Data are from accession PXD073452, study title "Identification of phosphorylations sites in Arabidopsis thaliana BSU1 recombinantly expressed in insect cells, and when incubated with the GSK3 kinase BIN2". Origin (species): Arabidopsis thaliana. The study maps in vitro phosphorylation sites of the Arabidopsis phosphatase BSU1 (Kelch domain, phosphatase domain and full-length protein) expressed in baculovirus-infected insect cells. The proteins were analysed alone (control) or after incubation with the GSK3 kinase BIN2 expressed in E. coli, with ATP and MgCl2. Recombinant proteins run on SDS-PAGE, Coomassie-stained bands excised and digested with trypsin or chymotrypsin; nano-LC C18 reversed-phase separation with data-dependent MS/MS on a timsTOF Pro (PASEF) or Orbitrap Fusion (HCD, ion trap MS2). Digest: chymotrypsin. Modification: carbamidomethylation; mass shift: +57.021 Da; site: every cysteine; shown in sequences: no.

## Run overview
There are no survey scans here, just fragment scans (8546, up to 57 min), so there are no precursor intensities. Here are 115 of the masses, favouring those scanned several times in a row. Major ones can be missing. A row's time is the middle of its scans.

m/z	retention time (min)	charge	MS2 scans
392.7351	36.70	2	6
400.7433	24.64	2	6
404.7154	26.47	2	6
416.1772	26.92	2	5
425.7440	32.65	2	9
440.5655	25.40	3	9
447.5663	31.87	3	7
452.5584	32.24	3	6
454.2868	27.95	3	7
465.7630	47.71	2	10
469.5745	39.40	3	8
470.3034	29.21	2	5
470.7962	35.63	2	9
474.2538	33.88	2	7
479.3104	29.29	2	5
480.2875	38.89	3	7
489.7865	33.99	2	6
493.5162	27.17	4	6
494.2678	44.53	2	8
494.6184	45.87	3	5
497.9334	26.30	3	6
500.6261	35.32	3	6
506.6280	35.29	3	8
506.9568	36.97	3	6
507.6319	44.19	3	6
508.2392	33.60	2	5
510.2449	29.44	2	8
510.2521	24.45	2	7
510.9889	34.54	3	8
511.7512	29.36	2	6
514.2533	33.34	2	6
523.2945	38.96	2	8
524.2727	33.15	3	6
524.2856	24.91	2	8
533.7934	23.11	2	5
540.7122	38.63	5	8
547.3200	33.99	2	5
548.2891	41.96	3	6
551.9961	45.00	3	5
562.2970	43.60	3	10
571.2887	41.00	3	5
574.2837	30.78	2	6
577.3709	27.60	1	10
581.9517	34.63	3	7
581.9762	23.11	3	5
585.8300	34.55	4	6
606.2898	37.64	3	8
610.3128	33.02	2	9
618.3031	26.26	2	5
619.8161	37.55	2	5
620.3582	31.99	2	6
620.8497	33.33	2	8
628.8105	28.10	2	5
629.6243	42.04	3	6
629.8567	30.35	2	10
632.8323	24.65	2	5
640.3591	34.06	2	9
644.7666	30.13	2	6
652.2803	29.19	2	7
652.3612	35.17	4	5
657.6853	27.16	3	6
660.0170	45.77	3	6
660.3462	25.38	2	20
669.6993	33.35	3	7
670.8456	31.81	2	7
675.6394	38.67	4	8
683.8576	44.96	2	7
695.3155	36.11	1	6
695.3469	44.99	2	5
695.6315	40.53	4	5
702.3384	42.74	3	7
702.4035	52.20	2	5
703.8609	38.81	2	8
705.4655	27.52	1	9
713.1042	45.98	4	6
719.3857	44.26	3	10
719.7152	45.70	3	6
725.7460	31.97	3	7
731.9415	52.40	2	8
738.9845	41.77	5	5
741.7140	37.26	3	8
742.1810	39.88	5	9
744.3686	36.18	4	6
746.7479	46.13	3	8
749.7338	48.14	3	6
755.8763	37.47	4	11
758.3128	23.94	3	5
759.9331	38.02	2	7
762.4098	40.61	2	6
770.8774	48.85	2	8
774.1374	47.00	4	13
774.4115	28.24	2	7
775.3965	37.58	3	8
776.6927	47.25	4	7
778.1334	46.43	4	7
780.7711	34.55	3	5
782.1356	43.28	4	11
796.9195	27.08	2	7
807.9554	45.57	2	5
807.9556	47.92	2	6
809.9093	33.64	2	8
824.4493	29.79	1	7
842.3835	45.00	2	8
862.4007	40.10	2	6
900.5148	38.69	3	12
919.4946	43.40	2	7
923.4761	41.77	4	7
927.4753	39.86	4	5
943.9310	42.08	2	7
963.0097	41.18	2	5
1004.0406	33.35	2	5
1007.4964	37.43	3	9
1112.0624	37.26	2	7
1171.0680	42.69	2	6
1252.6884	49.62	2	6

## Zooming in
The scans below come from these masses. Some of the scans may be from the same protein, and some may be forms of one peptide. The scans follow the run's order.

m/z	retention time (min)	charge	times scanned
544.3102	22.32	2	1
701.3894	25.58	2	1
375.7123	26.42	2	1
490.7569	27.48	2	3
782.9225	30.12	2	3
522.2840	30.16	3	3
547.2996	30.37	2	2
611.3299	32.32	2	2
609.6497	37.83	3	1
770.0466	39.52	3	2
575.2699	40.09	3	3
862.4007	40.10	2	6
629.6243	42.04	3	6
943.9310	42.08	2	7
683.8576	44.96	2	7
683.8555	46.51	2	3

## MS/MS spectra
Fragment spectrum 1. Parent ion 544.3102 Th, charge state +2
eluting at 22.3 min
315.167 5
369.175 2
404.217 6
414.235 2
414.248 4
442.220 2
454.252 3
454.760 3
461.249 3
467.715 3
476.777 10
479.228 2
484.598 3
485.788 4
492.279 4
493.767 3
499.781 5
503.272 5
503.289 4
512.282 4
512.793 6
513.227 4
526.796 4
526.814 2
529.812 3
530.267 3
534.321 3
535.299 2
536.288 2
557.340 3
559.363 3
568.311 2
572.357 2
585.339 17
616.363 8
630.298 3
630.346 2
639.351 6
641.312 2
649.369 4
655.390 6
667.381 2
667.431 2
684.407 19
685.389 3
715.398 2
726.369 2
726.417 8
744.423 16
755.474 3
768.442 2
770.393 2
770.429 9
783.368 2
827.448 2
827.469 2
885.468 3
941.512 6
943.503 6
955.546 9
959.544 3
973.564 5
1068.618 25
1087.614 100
Ions assigned: 404.217 y4; 503.289 y5 +V; 616.363 y6 +L; 744.423 y7 +Q; 585.339 b6; 684.407 b7 +V; 499.781 b10++ +KGE; 726.417 y7-H2O; 568.311 b6-NH3; 667.381 b7-NH3; 557.340 a6; 535.299 p-H2O++; 1087.614 p; 315.167 int KGE; 414.235 int VKGE
Leading candidate: GSAKQLVKGEA
ID confidence: very high
Alternatives: n/a
Protein: Shaggy-related protein kinase eta (ASK7, Q39011)

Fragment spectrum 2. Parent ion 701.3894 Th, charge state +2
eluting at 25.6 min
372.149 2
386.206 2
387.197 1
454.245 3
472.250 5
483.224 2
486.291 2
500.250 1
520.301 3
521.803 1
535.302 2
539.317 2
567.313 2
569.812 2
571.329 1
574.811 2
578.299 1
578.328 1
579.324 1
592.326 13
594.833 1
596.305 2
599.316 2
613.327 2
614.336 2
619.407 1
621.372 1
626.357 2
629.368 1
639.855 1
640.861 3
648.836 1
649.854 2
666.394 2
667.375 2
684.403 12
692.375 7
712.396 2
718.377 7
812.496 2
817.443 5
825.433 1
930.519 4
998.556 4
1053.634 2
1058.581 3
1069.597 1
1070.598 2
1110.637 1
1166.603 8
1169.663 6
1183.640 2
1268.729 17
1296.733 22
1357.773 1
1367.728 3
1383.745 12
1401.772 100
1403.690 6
Compared with scan 1, the neutral mass is about 314.16 Da heavier. The peaks in common include that scan's b7. Moved by the same mass: scan 1's y4 to 718.377 (y7 here), y5 to 817.443 (y8 here), y6 to 930.519 (y9 here), y7 to 1058.581 (y10 here).
Ions assigned: 718.377 y7; 817.443 y8 +V; 930.519 y9 +L; 1058.581 y10 +Q; 629.368 y12++ +AK; 472.250 b5; 684.403 b7 +LV; 812.496 b8 +K; 998.556 b10 +GE; 1069.597 b11 +A; 535.302 b11++; 1183.640 b12 +N; 592.326 b12++; 1296.733 b13 +I; 386.206 y4-H2O; 1169.663 y11-NH3; 454.245 b5-H2O; 666.394 b7-H2O; 667.375 b7-NH3; 1166.603 b12-NH3; 639.855 b13-H2O++; 1268.729 a13; 692.375 p-H2O++; 1401.772 p; 372.149 int GEAN
Leading candidate: GSAKQLVKGEANIS
ID confidence: very high
Alternatives: n/a
Protein: Shaggy-related protein kinase eta (ASK7, Q39011)

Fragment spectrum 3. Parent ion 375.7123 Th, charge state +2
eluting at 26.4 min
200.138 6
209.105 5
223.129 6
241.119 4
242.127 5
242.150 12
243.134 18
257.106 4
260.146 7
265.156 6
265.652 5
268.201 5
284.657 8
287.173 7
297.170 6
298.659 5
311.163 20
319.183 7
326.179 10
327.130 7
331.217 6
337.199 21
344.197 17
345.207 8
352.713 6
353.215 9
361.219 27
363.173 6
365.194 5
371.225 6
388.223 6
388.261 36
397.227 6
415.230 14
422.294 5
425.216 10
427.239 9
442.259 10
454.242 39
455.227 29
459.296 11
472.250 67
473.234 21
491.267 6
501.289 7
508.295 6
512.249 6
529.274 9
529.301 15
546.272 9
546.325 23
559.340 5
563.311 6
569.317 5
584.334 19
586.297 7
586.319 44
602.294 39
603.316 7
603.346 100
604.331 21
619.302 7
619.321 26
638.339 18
Ions assigned: 388.261 y3 +KQL; 459.296 y4 +A; 546.325 y5 +S; 603.346 y6 +G; 363.173 b4; 491.267 b5 +K; 619.321 b6 +Q; 242.150 y2-H2O; 243.134 y2-NH3; 371.225 y3-NH3; 442.259 y4-NH3; 529.301 y5-NH3; 265.156 y5-NH3++; 586.319 y6-NH3; 602.294 b6-NH3; 287.173 int SAK; 344.197 int GSAK; 415.230 int SAKQ
Leading candidate: FGSAKQL
ID confidence: very high
Alternatives: n/a
Protein: Shaggy-related protein kinase eta (ASK7, Q39011)

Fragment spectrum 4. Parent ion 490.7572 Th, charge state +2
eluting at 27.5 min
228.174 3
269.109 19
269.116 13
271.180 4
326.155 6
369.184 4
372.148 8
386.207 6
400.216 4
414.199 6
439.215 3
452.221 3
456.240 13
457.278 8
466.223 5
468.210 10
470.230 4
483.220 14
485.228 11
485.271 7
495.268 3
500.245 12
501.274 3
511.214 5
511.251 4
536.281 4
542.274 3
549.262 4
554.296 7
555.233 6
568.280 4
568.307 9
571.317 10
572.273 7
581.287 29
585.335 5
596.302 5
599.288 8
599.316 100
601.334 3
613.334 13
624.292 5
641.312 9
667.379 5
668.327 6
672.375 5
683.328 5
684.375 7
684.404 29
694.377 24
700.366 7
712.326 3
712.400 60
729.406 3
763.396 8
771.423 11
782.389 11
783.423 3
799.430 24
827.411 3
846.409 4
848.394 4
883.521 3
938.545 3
Ions assigned: 269.116 y2 +SY; 228.174 b2 +VK; 485.271 b5 +GEA; 599.316 b6 +N; 712.400 b7 +I; 799.430 b8 +S; 400.216 b8++; 549.262 y5-H2O; 694.377 b7-H2O; 782.389 b8-NH3; 457.278 a5; 571.317 a6; 684.404 a7
Leading candidate: VKGEANISY
ID confidence: very high
Alternatives: n/a
Protein: Shaggy-related protein kinase eta (ASK7, Q39011) (or a close relative)

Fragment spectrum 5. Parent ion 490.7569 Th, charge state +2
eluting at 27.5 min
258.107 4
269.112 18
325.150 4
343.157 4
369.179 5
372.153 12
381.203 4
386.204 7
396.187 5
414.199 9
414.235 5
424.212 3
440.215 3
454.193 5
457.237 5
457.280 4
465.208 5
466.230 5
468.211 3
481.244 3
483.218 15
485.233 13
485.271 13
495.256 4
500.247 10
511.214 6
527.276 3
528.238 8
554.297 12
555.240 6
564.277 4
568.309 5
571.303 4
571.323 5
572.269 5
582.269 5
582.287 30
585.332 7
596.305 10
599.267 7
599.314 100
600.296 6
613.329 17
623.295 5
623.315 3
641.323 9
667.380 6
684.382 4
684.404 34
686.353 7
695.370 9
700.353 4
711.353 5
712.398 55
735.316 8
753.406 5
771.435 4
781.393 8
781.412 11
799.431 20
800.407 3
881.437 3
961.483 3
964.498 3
Same precursor as scan 4 and at about the same time. Recurring here: scan 4's b5, b6, b7, b8 and y2.
Ions assigned: 269.112 y2 +SY; 881.437 y8; 414.235 b4; 485.271 b5 +A; 599.314 b6 +N; 712.398 b7 +I; 799.431 b8 +S; 582.287 b6-NH3; 695.370 b7-NH3; 781.412 b8-H2O; 571.323 a6; 684.404 a7; 771.435 a8; 258.107 int GEA; 372.153 int GEAN; 386.204 int KGEA
Leading candidate: VKGEANISY
ID confidence: very high
Alternatives: n/a
Protein: Shaggy-related protein kinase eta (ASK7, Q39011) (or a close relative)

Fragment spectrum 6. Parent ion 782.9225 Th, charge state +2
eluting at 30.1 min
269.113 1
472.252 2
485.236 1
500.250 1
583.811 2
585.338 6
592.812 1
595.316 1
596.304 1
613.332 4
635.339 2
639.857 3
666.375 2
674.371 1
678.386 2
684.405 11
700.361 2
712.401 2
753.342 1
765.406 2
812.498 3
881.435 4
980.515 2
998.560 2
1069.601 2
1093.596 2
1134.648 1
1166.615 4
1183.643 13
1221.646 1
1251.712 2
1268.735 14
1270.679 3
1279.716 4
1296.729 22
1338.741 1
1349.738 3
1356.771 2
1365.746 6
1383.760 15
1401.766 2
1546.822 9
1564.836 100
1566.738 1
Compared with scan 2, the neutral mass is about 163.07 Da heavier. Shared peaks include that scan's b5, b7, b8, b10, b11, b12 and b13. Shifted by that mass: scan 2's y7 to 881.435 (y8 here), y8 to 980.515 (y9 here), y9 to 1093.596 (y10 here), y10 to 1221.646 (y11 here).
Ions assigned: 269.113 y2 +SY; 753.342 y7; 881.435 y8 +K; 980.515 y9 +V; 1093.596 y10 +L; 1221.646 y11 +Q; 1349.738 y12 +K; 472.252 b5; 585.338 b6 +L; 684.405 b7 +V; 812.498 b8 +K; 998.560 b10 +GE; 1069.601 b11 +A; 1183.643 b12 +N; 1296.729 b13 +I; 1383.760 b14 +S; 666.375 y12-H2O++; 1166.615 b12-NH3; 583.811 b12-NH3++; 639.857 b13-H2O++; 1365.746 b14-H2O; 1268.735 a13; 1564.836 p
Leading candidate: GSAKQLVKGEANISY
ID confidence: very high
Alternatives: n/a
Protein: Shaggy-related protein kinase eta (ASK7, Q39011)

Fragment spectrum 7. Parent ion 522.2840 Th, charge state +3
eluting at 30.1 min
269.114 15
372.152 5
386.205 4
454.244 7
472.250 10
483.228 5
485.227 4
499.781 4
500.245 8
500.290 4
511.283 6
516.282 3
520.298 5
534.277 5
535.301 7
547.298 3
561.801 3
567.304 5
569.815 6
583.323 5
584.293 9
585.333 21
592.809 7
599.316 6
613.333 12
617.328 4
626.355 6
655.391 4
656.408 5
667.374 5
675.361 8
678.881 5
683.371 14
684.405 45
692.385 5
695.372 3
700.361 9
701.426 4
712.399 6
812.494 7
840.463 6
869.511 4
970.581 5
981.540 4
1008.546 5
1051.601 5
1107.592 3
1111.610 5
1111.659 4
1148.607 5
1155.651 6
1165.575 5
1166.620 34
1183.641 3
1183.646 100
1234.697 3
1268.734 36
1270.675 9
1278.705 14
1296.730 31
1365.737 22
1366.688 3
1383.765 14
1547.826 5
The same neutral mass as scan 6, at another charge and at about the same time. The peaks in common include that scan's b5, b6, b7, b8, b12, b13, b14 and y2.
Ions assigned: 269.114 y2 +SY; 547.298 y10++; 472.250 b5; 585.333 b6 +L; 684.405 b7 +V; 812.494 b8 +K; 869.511 b9 +G; 499.781 b10++ +E; 535.301 b11++ +A; 1183.641 b12 +N; 1296.730 b13 +I; 1383.765 b14 +S; 692.385 b14++; 454.244 b5-H2O; 667.374 b7-NH3; 981.540 b10-NH3; 1051.601 b11-H2O; 1166.620 b12-NH3; 583.323 b12-H2O++; 1278.705 b13-H2O; 1365.737 b14-H2O; 683.371 b14-H2O++; 656.408 a7; 1155.651 a12; 1268.734 a13; 516.282 p-H2O+++; 372.152 int GEAN; 386.205 int KGEA
Leading candidate: GSAKQLVKGEANISY
ID confidence: very high
Alternatives: n/a
Protein: Shaggy-related protein kinase eta (ASK7, Q39011)

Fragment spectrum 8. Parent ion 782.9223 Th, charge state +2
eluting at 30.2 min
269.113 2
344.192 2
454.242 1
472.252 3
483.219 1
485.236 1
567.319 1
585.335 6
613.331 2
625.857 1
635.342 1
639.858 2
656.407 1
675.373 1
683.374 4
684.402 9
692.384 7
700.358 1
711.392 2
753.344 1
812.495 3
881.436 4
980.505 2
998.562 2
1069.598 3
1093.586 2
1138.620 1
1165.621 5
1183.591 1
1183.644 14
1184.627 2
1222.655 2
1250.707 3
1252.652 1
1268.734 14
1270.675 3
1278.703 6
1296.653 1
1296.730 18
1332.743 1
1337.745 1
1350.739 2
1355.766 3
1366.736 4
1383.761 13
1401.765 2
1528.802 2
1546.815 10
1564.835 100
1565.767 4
Same neutral mass as scan 7, in a different charge state and at about the same time. Recurring here: that scan's b6, b7, b8, b12, b13, b14, b14++ and y2.
Ions assigned: 269.113 y2 +SY; 753.344 y7; 881.436 y8 +K; 980.505 y9 +V; 1093.586 y10 +L; 675.373 y12++ +KQ; 344.192 b4; 472.252 b5 +Q; 585.335 b6 +L; 684.402 b7 +V; 812.495 b8 +K; 998.562 b10 +GE; 1069.598 b11 +A; 1183.644 b12 +N; 1296.730 b13 +I; 1383.761 b14 +S; 692.384 b14++; 454.242 b5-H2O; 567.319 b6-H2O; 1165.621 b12-H2O; 639.858 b13-H2O++; 1366.736 b14-NH3; 683.374 b14-H2O++; 656.407 a7; 1268.734 a13; 1355.766 a14; 1564.835 p
Leading candidate: GSAKQLVKGEANISY
ID confidence: very high
Alternatives: n/a
Protein: Shaggy-related protein kinase eta (ASK7, Q39011)

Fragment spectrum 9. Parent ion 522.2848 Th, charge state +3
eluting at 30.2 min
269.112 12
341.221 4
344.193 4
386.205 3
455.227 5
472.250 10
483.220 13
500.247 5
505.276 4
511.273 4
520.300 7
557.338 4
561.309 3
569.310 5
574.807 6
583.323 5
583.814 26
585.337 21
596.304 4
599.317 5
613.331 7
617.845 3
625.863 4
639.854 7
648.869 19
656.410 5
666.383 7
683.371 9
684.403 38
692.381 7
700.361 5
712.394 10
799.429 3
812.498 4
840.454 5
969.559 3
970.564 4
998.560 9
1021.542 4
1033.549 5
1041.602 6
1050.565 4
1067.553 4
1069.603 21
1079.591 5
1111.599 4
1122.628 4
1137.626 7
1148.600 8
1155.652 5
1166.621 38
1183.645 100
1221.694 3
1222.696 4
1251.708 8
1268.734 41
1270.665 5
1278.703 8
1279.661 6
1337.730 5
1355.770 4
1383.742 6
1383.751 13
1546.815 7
Same neutral mass as scan 6, at another charge and at about the same time. Recurring here: scan 6's b6, b7, b8, b10, b11, b12, b14 and y2.
Ions assigned: 269.112 y2 +SY; 344.193 b4; 472.250 b5 +Q; 585.337 b6 +L; 684.403 b7 +V; 812.498 b8 +K; 998.560 b10 +GE; 1069.603 b11 +A; 1183.645 b12 +N; 648.869 b13++ +I; 1383.751 b14 +S; 692.381 b14++; 455.227 b5-NH3; 666.383 b7-H2O; 1166.621 b12-NH3; 583.323 b12-H2O++; 583.814 b12-NH3++; 1278.703 b13-H2O; 639.854 b13-H2O++; 683.371 b14-H2O++; 557.338 a6; 656.410 a7; 970.564 a10; 1041.602 a11; 1155.652 a12; 1355.770 a14; 341.221 int QLV; 386.205 int KGEA
Leading candidate: GSAKQLVKGEANISY
ID confidence: very high
Alternatives: n/a
Protein: Shaggy-related protein kinase eta (ASK7, Q39011)

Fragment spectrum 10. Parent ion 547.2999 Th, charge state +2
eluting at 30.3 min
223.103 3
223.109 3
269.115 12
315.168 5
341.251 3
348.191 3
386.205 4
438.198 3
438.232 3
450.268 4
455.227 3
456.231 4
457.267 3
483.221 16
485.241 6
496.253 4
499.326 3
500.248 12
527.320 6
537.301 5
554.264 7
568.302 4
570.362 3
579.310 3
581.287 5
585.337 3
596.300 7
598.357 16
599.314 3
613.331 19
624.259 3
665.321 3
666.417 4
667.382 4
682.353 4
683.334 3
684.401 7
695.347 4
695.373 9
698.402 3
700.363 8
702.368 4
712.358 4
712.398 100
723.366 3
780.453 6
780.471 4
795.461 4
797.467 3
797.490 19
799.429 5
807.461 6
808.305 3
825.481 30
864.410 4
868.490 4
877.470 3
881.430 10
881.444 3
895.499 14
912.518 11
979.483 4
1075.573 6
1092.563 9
Relative to scan 4, the neutral mass is about 113.09 Da heavier. The peaks in common include scan 4's y2. Moved by the same mass: that scan's b2 to 341.251 (b3 here), b5 to 598.357 (b6 here), b6 to 712.398 (b7 here), b7 to 825.481 (b8 here), b8 to 912.518 (b9 here).
Ions assigned: 269.115 y2 +SY; 881.430 y8; 341.251 b3 +LVK; 527.320 b5 +GE; 598.357 b6 +A; 712.398 b7 +N; 825.481 b8 +I; 912.518 b9 +S; 864.410 y8-NH3; 695.373 b7-NH3; 348.191 b7-NH3++; 807.461 b8-H2O; 895.499 b9-NH3; 499.326 a5; 570.362 a6; 684.401 a7; 797.490 a8; 315.168 int KGE; 386.205 int KGEA
Leading candidate: LVKGEANISY
ID confidence: very high
Alternatives: n/a
Protein: Shaggy-related protein kinase eta (ASK7, Q39011) (or a close relative)

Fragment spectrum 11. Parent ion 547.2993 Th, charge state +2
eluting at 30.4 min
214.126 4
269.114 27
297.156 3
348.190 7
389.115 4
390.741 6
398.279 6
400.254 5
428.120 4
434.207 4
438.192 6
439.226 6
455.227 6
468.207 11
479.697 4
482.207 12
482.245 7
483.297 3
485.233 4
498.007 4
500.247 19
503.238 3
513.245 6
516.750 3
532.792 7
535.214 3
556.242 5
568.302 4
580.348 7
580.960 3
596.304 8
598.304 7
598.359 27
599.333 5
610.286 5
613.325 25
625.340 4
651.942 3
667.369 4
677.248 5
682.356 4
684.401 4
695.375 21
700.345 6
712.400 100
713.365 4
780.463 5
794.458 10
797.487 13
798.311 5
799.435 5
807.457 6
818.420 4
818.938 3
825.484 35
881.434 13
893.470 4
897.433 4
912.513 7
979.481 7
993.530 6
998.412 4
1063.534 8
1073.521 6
The same precursor as scan 10 and at about the same time. The peaks in common include scan 10's b6, b7, b8, b9, y2 and y8.
Ions assigned: 269.114 y2 +SY; 881.434 y8; 398.279 b4; 598.359 b6 +EA; 712.400 b7 +N; 825.484 b8 +I; 912.513 b9 +S; 482.245 y9-NH3++; 580.348 b6-H2O; 695.375 b7-NH3; 348.190 b7-NH3++; 807.457 b8-H2O; 684.401 a7; 797.487 a8
Leading candidate: LVKGEANISY
ID confidence: very high
Alternatives: n/a
Protein: Shaggy-related protein kinase eta (ASK7, Q39011) (or a close relative)

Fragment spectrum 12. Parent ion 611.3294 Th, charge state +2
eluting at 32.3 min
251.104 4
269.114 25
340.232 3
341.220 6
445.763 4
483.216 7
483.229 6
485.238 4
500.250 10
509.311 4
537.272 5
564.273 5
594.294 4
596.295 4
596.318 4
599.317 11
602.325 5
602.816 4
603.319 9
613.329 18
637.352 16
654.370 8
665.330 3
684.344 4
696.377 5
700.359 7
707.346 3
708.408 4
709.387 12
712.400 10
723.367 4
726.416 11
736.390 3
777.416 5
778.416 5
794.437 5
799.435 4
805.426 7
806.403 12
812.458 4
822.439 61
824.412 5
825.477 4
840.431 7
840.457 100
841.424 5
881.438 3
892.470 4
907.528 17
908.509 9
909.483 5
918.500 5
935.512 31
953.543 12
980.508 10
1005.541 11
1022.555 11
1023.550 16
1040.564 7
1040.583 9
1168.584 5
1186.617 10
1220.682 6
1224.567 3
Against scan 10, this peptide measures about 128.06 Da heavier. Shared peaks include scan 10's y2 and y8. Shifted by that mass: scan 10's b6 to 726.416 (b7 here), b7 to 840.457 (b8 here), b8 to 953.543 (b9 here), b9 to 1040.564 (b10 here).
Ions assigned: 269.114 y2 +SY; 881.438 y8; 980.508 y9 +V; 341.220 b3 +QLV; 726.416 b7; 840.457 b8 +N; 953.543 b9 +I; 1040.564 b10 +S; 251.104 y2-H2O; 509.311 b5-NH3; 708.408 b7-H2O; 709.387 b7-NH3; 822.439 b8-H2O; 1022.555 b10-H2O; 1023.550 b10-NH3; 812.458 a8; 602.325 p-H2O++; 602.816 p-NH3++
Leading candidate: QLVKGEANISY
ID confidence: very high
Alternatives: n/a
Protein: Shaggy-related protein kinase eta (ASK7, Q39011)

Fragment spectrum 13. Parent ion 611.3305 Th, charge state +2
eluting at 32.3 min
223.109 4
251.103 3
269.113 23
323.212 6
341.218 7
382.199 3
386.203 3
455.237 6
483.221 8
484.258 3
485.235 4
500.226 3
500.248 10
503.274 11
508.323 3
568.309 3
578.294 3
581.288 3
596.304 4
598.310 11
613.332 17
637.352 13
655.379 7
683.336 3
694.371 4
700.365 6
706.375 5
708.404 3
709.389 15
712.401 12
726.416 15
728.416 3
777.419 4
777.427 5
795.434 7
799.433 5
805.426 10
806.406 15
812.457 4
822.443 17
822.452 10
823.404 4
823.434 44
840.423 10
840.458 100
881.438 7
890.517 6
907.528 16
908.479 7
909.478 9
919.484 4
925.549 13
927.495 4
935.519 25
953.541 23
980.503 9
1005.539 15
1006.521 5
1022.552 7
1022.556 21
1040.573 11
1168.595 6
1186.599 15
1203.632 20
Same precursor as scan 12 and at about the same time. Recurring here: that scan's b3, b7, b8, b9, b10, y2, y8 and y9.
Ions assigned: 269.113 y2 +SY; 382.199 y3 +I; 881.438 y8; 980.503 y9 +V; 341.218 b3 +QLV; 655.379 b6 +KGE; 726.416 b7 +A; 840.458 b8 +N; 953.541 b9 +I; 1040.573 b10 +S; 251.103 y2-H2O; 323.212 b3-H2O; 508.323 b5-H2O; 708.404 b7-H2O; 709.389 b7-NH3; 822.443 b8-H2O; 823.434 b8-NH3; 1022.556 b10-H2O; 925.549 a9; 386.203 int KGEA
Leading candidate: QLVKGEANISY
ID confidence: very high
Alternatives: n/a
Protein: Shaggy-related protein kinase eta (ASK7, Q39011)

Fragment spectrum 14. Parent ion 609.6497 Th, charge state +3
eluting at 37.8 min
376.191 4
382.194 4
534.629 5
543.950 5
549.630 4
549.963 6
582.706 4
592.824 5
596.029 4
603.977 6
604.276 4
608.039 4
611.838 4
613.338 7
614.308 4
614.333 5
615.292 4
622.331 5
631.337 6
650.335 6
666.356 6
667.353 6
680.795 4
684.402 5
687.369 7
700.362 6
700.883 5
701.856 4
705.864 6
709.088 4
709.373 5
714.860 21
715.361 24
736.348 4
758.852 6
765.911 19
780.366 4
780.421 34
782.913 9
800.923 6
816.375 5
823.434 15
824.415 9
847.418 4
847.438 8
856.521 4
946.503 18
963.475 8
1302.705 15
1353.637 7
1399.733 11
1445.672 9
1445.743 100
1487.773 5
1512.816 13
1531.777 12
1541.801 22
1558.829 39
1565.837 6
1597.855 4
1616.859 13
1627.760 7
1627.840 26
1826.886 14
Against scan 9, the neutral mass is about 262.09 Da heavier. Shifted by that mass, divided by the ion's charge: scan 9's b6 to 847.438 (b8 here), b7 to 946.503 (b9 here), b12 to 1445.743 (b14 here), b14++ to 823.434 (b16++ here).
Ions assigned: 382.194 y3 +ISY; 782.913 y15++; 847.438 b8; 946.503 b9 +V; 666.356 b13++; 1445.743 b14 +N; 1558.829 b15 +I; 823.434 b16++ +S; 963.475 y9-NH3; 622.331 b12-NH3++; 714.860 b14-NH3++; 1541.801 b15-NH3; 1627.840 b16-H2O; 603.977 p-NH3+++; 715.361 b14-NH3++ isotope
Leading candidate: DFGSAKQLVKGEANISY
ID confidence: high
Alternatives: n/a
Protein: Shaggy-related protein kinase eta (ASK7, Q39011)

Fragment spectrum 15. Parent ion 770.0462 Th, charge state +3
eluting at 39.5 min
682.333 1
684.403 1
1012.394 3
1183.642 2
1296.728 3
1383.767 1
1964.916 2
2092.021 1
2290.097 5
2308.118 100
Compared with scan 9, this peptide measures about 743.28 Da heavier. The peaks in common include scan 9's b7, b12 and b14. Moved by the same mass: scan 9's y2 to 1012.394 (y7 here).
Ions assigned: 682.333 y5; 1012.394 y7 +SY(ph); 1964.916 y16; 684.403 b7; 1183.642 b12; 1296.728 b13 +I; 1383.767 b14 +S; 2308.118 p
Leading candidate: GSAKQLVKGEANISY(ph)ICSRF
ID confidence: high
Alternatives: n/a
Protein: Shaggy-related protein kinase eta (ASK7, Q39011)

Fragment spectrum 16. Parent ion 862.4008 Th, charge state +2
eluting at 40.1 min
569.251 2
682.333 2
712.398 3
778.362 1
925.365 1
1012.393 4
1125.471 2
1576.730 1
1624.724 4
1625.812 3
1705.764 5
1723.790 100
Relative to scan 15, the neutral mass is about 584.33 Da lighter. The peaks in common include that scan's y5 and y7. Shifted by that mass: that scan's b13 to 712.398 (b7 here).
Ions assigned: 569.251 y4; 682.333 y5 +I; 925.365 y6 +Y(ph); 1012.393 y7 +S; 1125.471 y8 +I; 1624.724 y13; 712.398 b7; 1723.790 p
Leading candidate: VKGEANISY(ph)ICSRF
ID confidence: high
Alternatives: n/a
Protein: Shaggy-related protein kinase eta (ASK7, Q39011)

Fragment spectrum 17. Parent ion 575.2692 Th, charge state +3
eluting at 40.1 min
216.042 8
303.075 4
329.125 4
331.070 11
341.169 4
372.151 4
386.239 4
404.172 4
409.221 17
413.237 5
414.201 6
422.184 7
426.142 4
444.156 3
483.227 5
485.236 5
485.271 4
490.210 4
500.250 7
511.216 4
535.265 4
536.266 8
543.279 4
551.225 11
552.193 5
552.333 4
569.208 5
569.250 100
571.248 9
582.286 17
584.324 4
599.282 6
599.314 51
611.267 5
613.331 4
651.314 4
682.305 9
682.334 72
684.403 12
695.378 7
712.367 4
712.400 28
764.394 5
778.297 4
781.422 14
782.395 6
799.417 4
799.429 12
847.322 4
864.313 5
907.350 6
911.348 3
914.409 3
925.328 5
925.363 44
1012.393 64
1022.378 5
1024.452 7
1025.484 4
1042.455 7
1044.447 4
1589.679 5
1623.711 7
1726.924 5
The same neutral mass as scan 16, in a different charge state and at about the same time. Recurring here: scan 16's b7, y4, y5, y6 and y7.
Ions assigned: 409.221 y3 +SRF; 569.250 y4 +C; 682.334 y5 +I; 925.363 y6 +Y(ph); 1012.393 y7 +S; 485.271 b5; 599.314 b6 +N; 712.400 b7 +I; 799.429 b8 +S; 1042.455 b9 +Y(ph); 907.350 y6-H2O; 611.267 y9-H2O++; 582.286 b6-NH3; 695.378 b7-NH3; 781.422 b8-H2O; 782.395 b8-NH3; 1024.452 b9-H2O; 684.403 a7; 303.075 int SY(ph)-CO; 331.070 int SY(ph); 372.151 int GEAN; 404.172 int CSR; 426.142 int ISY(ph)-H2O; 444.156 int ISY(ph); 216.042 imm Y(ph)
Leading candidate: VKGEANISY(ph)ICSRF
ID confidence: very high
Alternatives: n/a
Protein: Shaggy-related protein kinase eta (ASK7, Q39011)

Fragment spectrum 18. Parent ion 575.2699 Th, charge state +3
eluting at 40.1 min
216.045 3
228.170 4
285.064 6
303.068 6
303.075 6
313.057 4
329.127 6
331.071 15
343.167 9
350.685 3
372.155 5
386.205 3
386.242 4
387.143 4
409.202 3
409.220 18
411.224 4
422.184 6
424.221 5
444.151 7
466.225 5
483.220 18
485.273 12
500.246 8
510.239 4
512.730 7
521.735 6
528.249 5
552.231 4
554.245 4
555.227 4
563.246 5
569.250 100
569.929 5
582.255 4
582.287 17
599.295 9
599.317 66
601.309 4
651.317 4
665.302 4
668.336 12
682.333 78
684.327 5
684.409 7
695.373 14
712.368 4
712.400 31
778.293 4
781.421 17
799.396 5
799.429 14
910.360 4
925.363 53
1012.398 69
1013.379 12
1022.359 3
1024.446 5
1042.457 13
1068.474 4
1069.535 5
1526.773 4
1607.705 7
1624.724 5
The same neutral mass as scan 16, in a different charge state and at about the same time. Shared peaks include that scan's b7, y4, y5, y6, y7 and y13.
Ions assigned: 409.220 y3 +SRF; 569.250 y4 +C; 682.333 y5 +I; 925.363 y6 +Y(ph); 1012.398 y7 +S; 563.246 y8++ +I; 1624.724 y13; 228.170 b2 +VK; 485.273 b5 +GEA; 599.317 b6 +N; 712.400 b7 +I; 799.429 b8 +S; 1042.457 b9 +Y(ph); 521.735 b9++; 665.302 y5-NH3; 554.245 y8-H2O++; 1607.705 y13-NH3; 582.287 b6-NH3; 695.373 b7-NH3; 781.421 b8-H2O; 1024.446 b9-H2O; 512.730 b9-H2O++; 684.409 a7; 303.075 int SY(ph)-CO; 313.057 int SY(ph)-H2O; 331.071 int SY(ph); 372.155 int GEAN; 386.205 int KGEA; 444.151 int ISY(ph)
Leading candidate: VKGEANISY(ph)ICSRF
ID confidence: very high
Alternatives: n/a
Protein: Shaggy-related protein kinase eta (ASK7, Q39011)

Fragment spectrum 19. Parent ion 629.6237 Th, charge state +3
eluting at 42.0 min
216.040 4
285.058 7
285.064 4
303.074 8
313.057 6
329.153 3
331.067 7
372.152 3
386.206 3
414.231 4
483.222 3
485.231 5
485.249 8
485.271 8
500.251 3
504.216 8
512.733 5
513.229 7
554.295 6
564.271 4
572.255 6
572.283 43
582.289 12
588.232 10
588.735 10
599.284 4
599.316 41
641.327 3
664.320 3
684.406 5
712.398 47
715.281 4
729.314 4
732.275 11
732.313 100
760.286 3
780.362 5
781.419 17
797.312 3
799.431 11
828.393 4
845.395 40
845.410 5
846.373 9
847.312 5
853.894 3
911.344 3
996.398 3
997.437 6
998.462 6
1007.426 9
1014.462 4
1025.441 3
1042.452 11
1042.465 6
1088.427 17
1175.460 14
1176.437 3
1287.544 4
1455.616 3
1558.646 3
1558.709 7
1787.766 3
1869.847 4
Relative to scan 18, this peptide measures about 163.06 Da heavier. The peaks in common include scan 18's b5, b6, b7, b8 and b9. Shifted by that mass: scan 18's y3 to 572.283 (y4 here), y4 to 732.313 (y5 here), y5 to 845.395 (y6 here), y6 to 1088.427 (y7 here), y7 to 1175.460 (y8 here).
Ions assigned: 329.153 y2 +FY; 485.249 y3 +R; 572.283 y4 +S; 732.313 y5 +C; 845.395 y6 +I; 1088.427 y7 +Y(ph); 1175.460 y8 +S; 588.232 y8++; 1787.766 y14; 414.231 b4; 485.271 b5 +A; 599.316 b6 +N; 712.398 b7 +I; 799.431 b8 +S; 1042.465 b9 +Y(ph); 1558.709 b13; 715.281 y5-NH3; 1455.616 y11-H2O; 582.289 b6-NH3; 781.419 b8-H2O; 1025.441 b9-NH3; 512.733 b9-H2O++; 684.406 a7; 1014.462 a9; 303.074 int SY(ph)-CO; 313.057 int SY(ph)-H2O; 331.067 int SY(ph); 372.152 int GEAN; 386.206 int KGEA; 216.040 imm Y(ph); 588.735 y8++ isotope
Leading candidate: VKGEANISY(ph)ICSRFY
ID confidence: very high
Alternatives: n/a
Protein: Shaggy-related protein kinase eta (ASK7, Q39011)

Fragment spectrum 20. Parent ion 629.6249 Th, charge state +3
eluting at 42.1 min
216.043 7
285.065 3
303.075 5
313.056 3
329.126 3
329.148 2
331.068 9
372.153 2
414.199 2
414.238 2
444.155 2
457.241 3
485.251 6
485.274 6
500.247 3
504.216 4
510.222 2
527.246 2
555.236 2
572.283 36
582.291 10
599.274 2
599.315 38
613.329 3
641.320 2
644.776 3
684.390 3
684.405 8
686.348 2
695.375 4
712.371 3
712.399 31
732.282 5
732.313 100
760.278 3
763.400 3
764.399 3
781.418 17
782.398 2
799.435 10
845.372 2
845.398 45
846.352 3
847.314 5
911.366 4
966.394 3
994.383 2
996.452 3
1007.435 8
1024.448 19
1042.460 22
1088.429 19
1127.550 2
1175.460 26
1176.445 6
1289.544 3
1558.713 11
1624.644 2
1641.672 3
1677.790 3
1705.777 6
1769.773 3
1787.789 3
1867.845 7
The same precursor as scan 19 and at about the same time. Shared peaks include scan 19's y2, y3, y4, y5, y6, y7, y8 and y14.
Ions assigned: 329.148 y2 +FY; 485.251 y3 +R; 572.283 y4 +S; 732.313 y5 +C; 845.398 y6 +I; 1088.429 y7 +Y(ph); 1175.460 y8 +S; 644.776 y9++ +I; 1787.789 y14; 414.238 b4; 485.274 b5 +A; 599.315 b6 +N; 712.399 b7 +I; 799.435 b8 +S; 1042.460 b9 +Y(ph); 1558.713 b13; 1705.777 b14 +F; 414.199 y6-H2O++; 1641.672 y13-H2O; 1769.773 y14-H2O; 582.291 b6-NH3; 695.375 b7-NH3; 781.418 b8-H2O; 782.398 b8-NH3; 1024.448 b9-H2O; 684.405 a7; 1677.790 a14; 303.075 int SY(ph)-CO; 331.068 int SY(ph); 372.153 int GEAN; 444.155 int ISY(ph); 216.043 imm Y(ph)
Leading candidate: VKGEANISY(ph)ICSRFY
ID confidence: very high
Alternatives: n/a
Protein: Shaggy-related protein kinase eta (ASK7, Q39011)

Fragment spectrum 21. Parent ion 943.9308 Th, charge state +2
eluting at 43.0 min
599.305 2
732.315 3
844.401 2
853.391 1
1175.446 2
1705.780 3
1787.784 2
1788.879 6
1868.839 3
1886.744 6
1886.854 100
The same neutral mass as scan 19, in a different charge state. Shared peaks include that scan's b6, y5, y8 and y14.
Ions assigned: 732.315 y5; 1175.446 y8 +SY(ph)I; 1787.784 y14; 599.305 b6; 1705.780 b14; 853.391 b14++; 1886.854 p
Leading candidate: VKGEANISY(ph)ICSRFY
ID confidence: moderate
Alternatives: VKGEANIS(ph)YICSRFY (very low)
Protein: Shaggy-related protein kinase eta (ASK7, Q39011)

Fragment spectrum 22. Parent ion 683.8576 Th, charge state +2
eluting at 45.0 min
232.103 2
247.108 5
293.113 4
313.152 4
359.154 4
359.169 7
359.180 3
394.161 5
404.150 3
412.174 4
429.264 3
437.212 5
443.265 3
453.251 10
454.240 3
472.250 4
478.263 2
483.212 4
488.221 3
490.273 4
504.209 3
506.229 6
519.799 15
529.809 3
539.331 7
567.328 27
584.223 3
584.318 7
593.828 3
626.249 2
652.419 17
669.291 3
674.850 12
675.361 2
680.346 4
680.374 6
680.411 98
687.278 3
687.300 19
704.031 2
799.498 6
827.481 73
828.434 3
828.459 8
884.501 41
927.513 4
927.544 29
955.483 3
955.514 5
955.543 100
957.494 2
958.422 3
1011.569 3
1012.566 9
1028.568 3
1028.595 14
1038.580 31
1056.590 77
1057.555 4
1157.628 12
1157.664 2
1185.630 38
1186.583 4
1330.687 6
Ions assigned: 412.174 y3 +TEY; 483.212 y4 +A; 687.300 y6 +FG; 454.240 b4; 567.328 b5 +L; 680.411 b6 +I; 827.481 b7 +F; 884.501 b8 +G; 955.543 b9 +A; 1056.590 b10 +T; 1185.630 b11 +E; 293.113 y2-H2O; 394.161 y3-H2O; 669.291 y6-H2O; 437.212 b4-NH3; 1038.580 b10-H2O; 519.799 b10-H2O++; 584.318 b11-H2O++; 539.331 a5; 652.419 a6; 927.544 a9; 1028.595 a10; 1157.628 a11; 674.850 p-H2O++
Leading candidate: RAPELIFGATEY
ID confidence: very high
Alternatives: n/a
Protein: Shaggy-related protein kinase eta (ASK7, Q39011) (or a close relative)

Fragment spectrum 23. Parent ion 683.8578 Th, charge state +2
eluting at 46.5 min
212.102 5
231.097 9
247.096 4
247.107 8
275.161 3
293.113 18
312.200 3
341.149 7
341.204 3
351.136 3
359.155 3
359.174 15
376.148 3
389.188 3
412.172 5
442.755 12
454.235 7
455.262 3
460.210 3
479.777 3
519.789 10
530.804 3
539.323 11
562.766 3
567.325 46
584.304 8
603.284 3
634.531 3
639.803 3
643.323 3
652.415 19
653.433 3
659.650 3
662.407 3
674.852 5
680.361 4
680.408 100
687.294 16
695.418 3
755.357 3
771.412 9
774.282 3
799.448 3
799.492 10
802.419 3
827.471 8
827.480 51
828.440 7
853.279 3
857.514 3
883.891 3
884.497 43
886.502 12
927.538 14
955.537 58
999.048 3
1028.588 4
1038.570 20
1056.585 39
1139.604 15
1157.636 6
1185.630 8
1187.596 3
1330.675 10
Same precursor as scan 22, but 2 min later. Recurring here: that scan's b6, b7, b8, b9, b10, b11, y3 and y6.
Ions assigned: 412.172 y3 +TEY; 687.294 y6 +FGA; 454.235 b4; 567.325 b5 +L; 680.408 b6 +I; 827.480 b7 +F; 884.497 b8 +G; 442.755 b8++; 955.537 b9 +A; 1056.585 b10 +T; 1185.630 b11 +E; 293.113 y2-H2O; 662.407 b6-H2O; 1038.570 b10-H2O; 519.789 b10-H2O++; 584.304 b11-H2O++; 652.415 a6; 927.538 a9; 1028.588 a10; 1157.636 a11; 674.852 p-H2O++; 231.097 int TE; 359.155 int GATE
Leading candidate: RAPELIFGATEY
ID confidence: very high
Alternatives: n/a
Protein: Shaggy-related protein kinase eta (ASK7, Q39011) (or a close relative)

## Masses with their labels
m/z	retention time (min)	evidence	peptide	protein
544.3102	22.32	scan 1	GSAKQLVKGEA	ASK7
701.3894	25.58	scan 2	GSAKQLVKGEANIS	ASK7
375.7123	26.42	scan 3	FGSAKQL	ASK7
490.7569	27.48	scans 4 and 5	VKGEANISY	ASK7 (or a close relative)
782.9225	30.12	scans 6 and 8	GSAKQLVKGEANISY	ASK7
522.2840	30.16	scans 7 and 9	GSAKQLVKGEANISY	ASK7
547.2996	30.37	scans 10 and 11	LVKGEANISY	ASK7 (or a close relative)
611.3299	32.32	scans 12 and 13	QLVKGEANISY	ASK7
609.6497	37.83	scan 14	DFGSAKQLVKGEANISY	ASK7
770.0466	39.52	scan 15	GSAKQLVKGEANISY(ph)ICSRF	ASK7
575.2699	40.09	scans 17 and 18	VKGEANISY(ph)ICSRF	ASK7
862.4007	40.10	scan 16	VKGEANISY(ph)ICSRF	ASK7
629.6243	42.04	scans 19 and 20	VKGEANISY(ph)ICSRFY	ASK7
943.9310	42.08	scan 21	VKGEANISY(ph)ICSRFY (site uncertain)	ASK7
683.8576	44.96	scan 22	RAPELIFGATEY	ASK7 (or a close relative)
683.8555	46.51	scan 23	RAPELIFGATEY	ASK7 (or a close relative)

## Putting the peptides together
- Scans 1, 2, 3, 4, 5, 6, 7, 8, 9, 10, 11, 12, 13, 14, 15, 16, 17, 18, 19, 20, 21, 22 and 23: 12 peptides of Shaggy-related protein kinase eta (ASK7, Q39011). These scans cover residues 184-218 of its 380 residues. 3 of the peptides could also come from a close relative.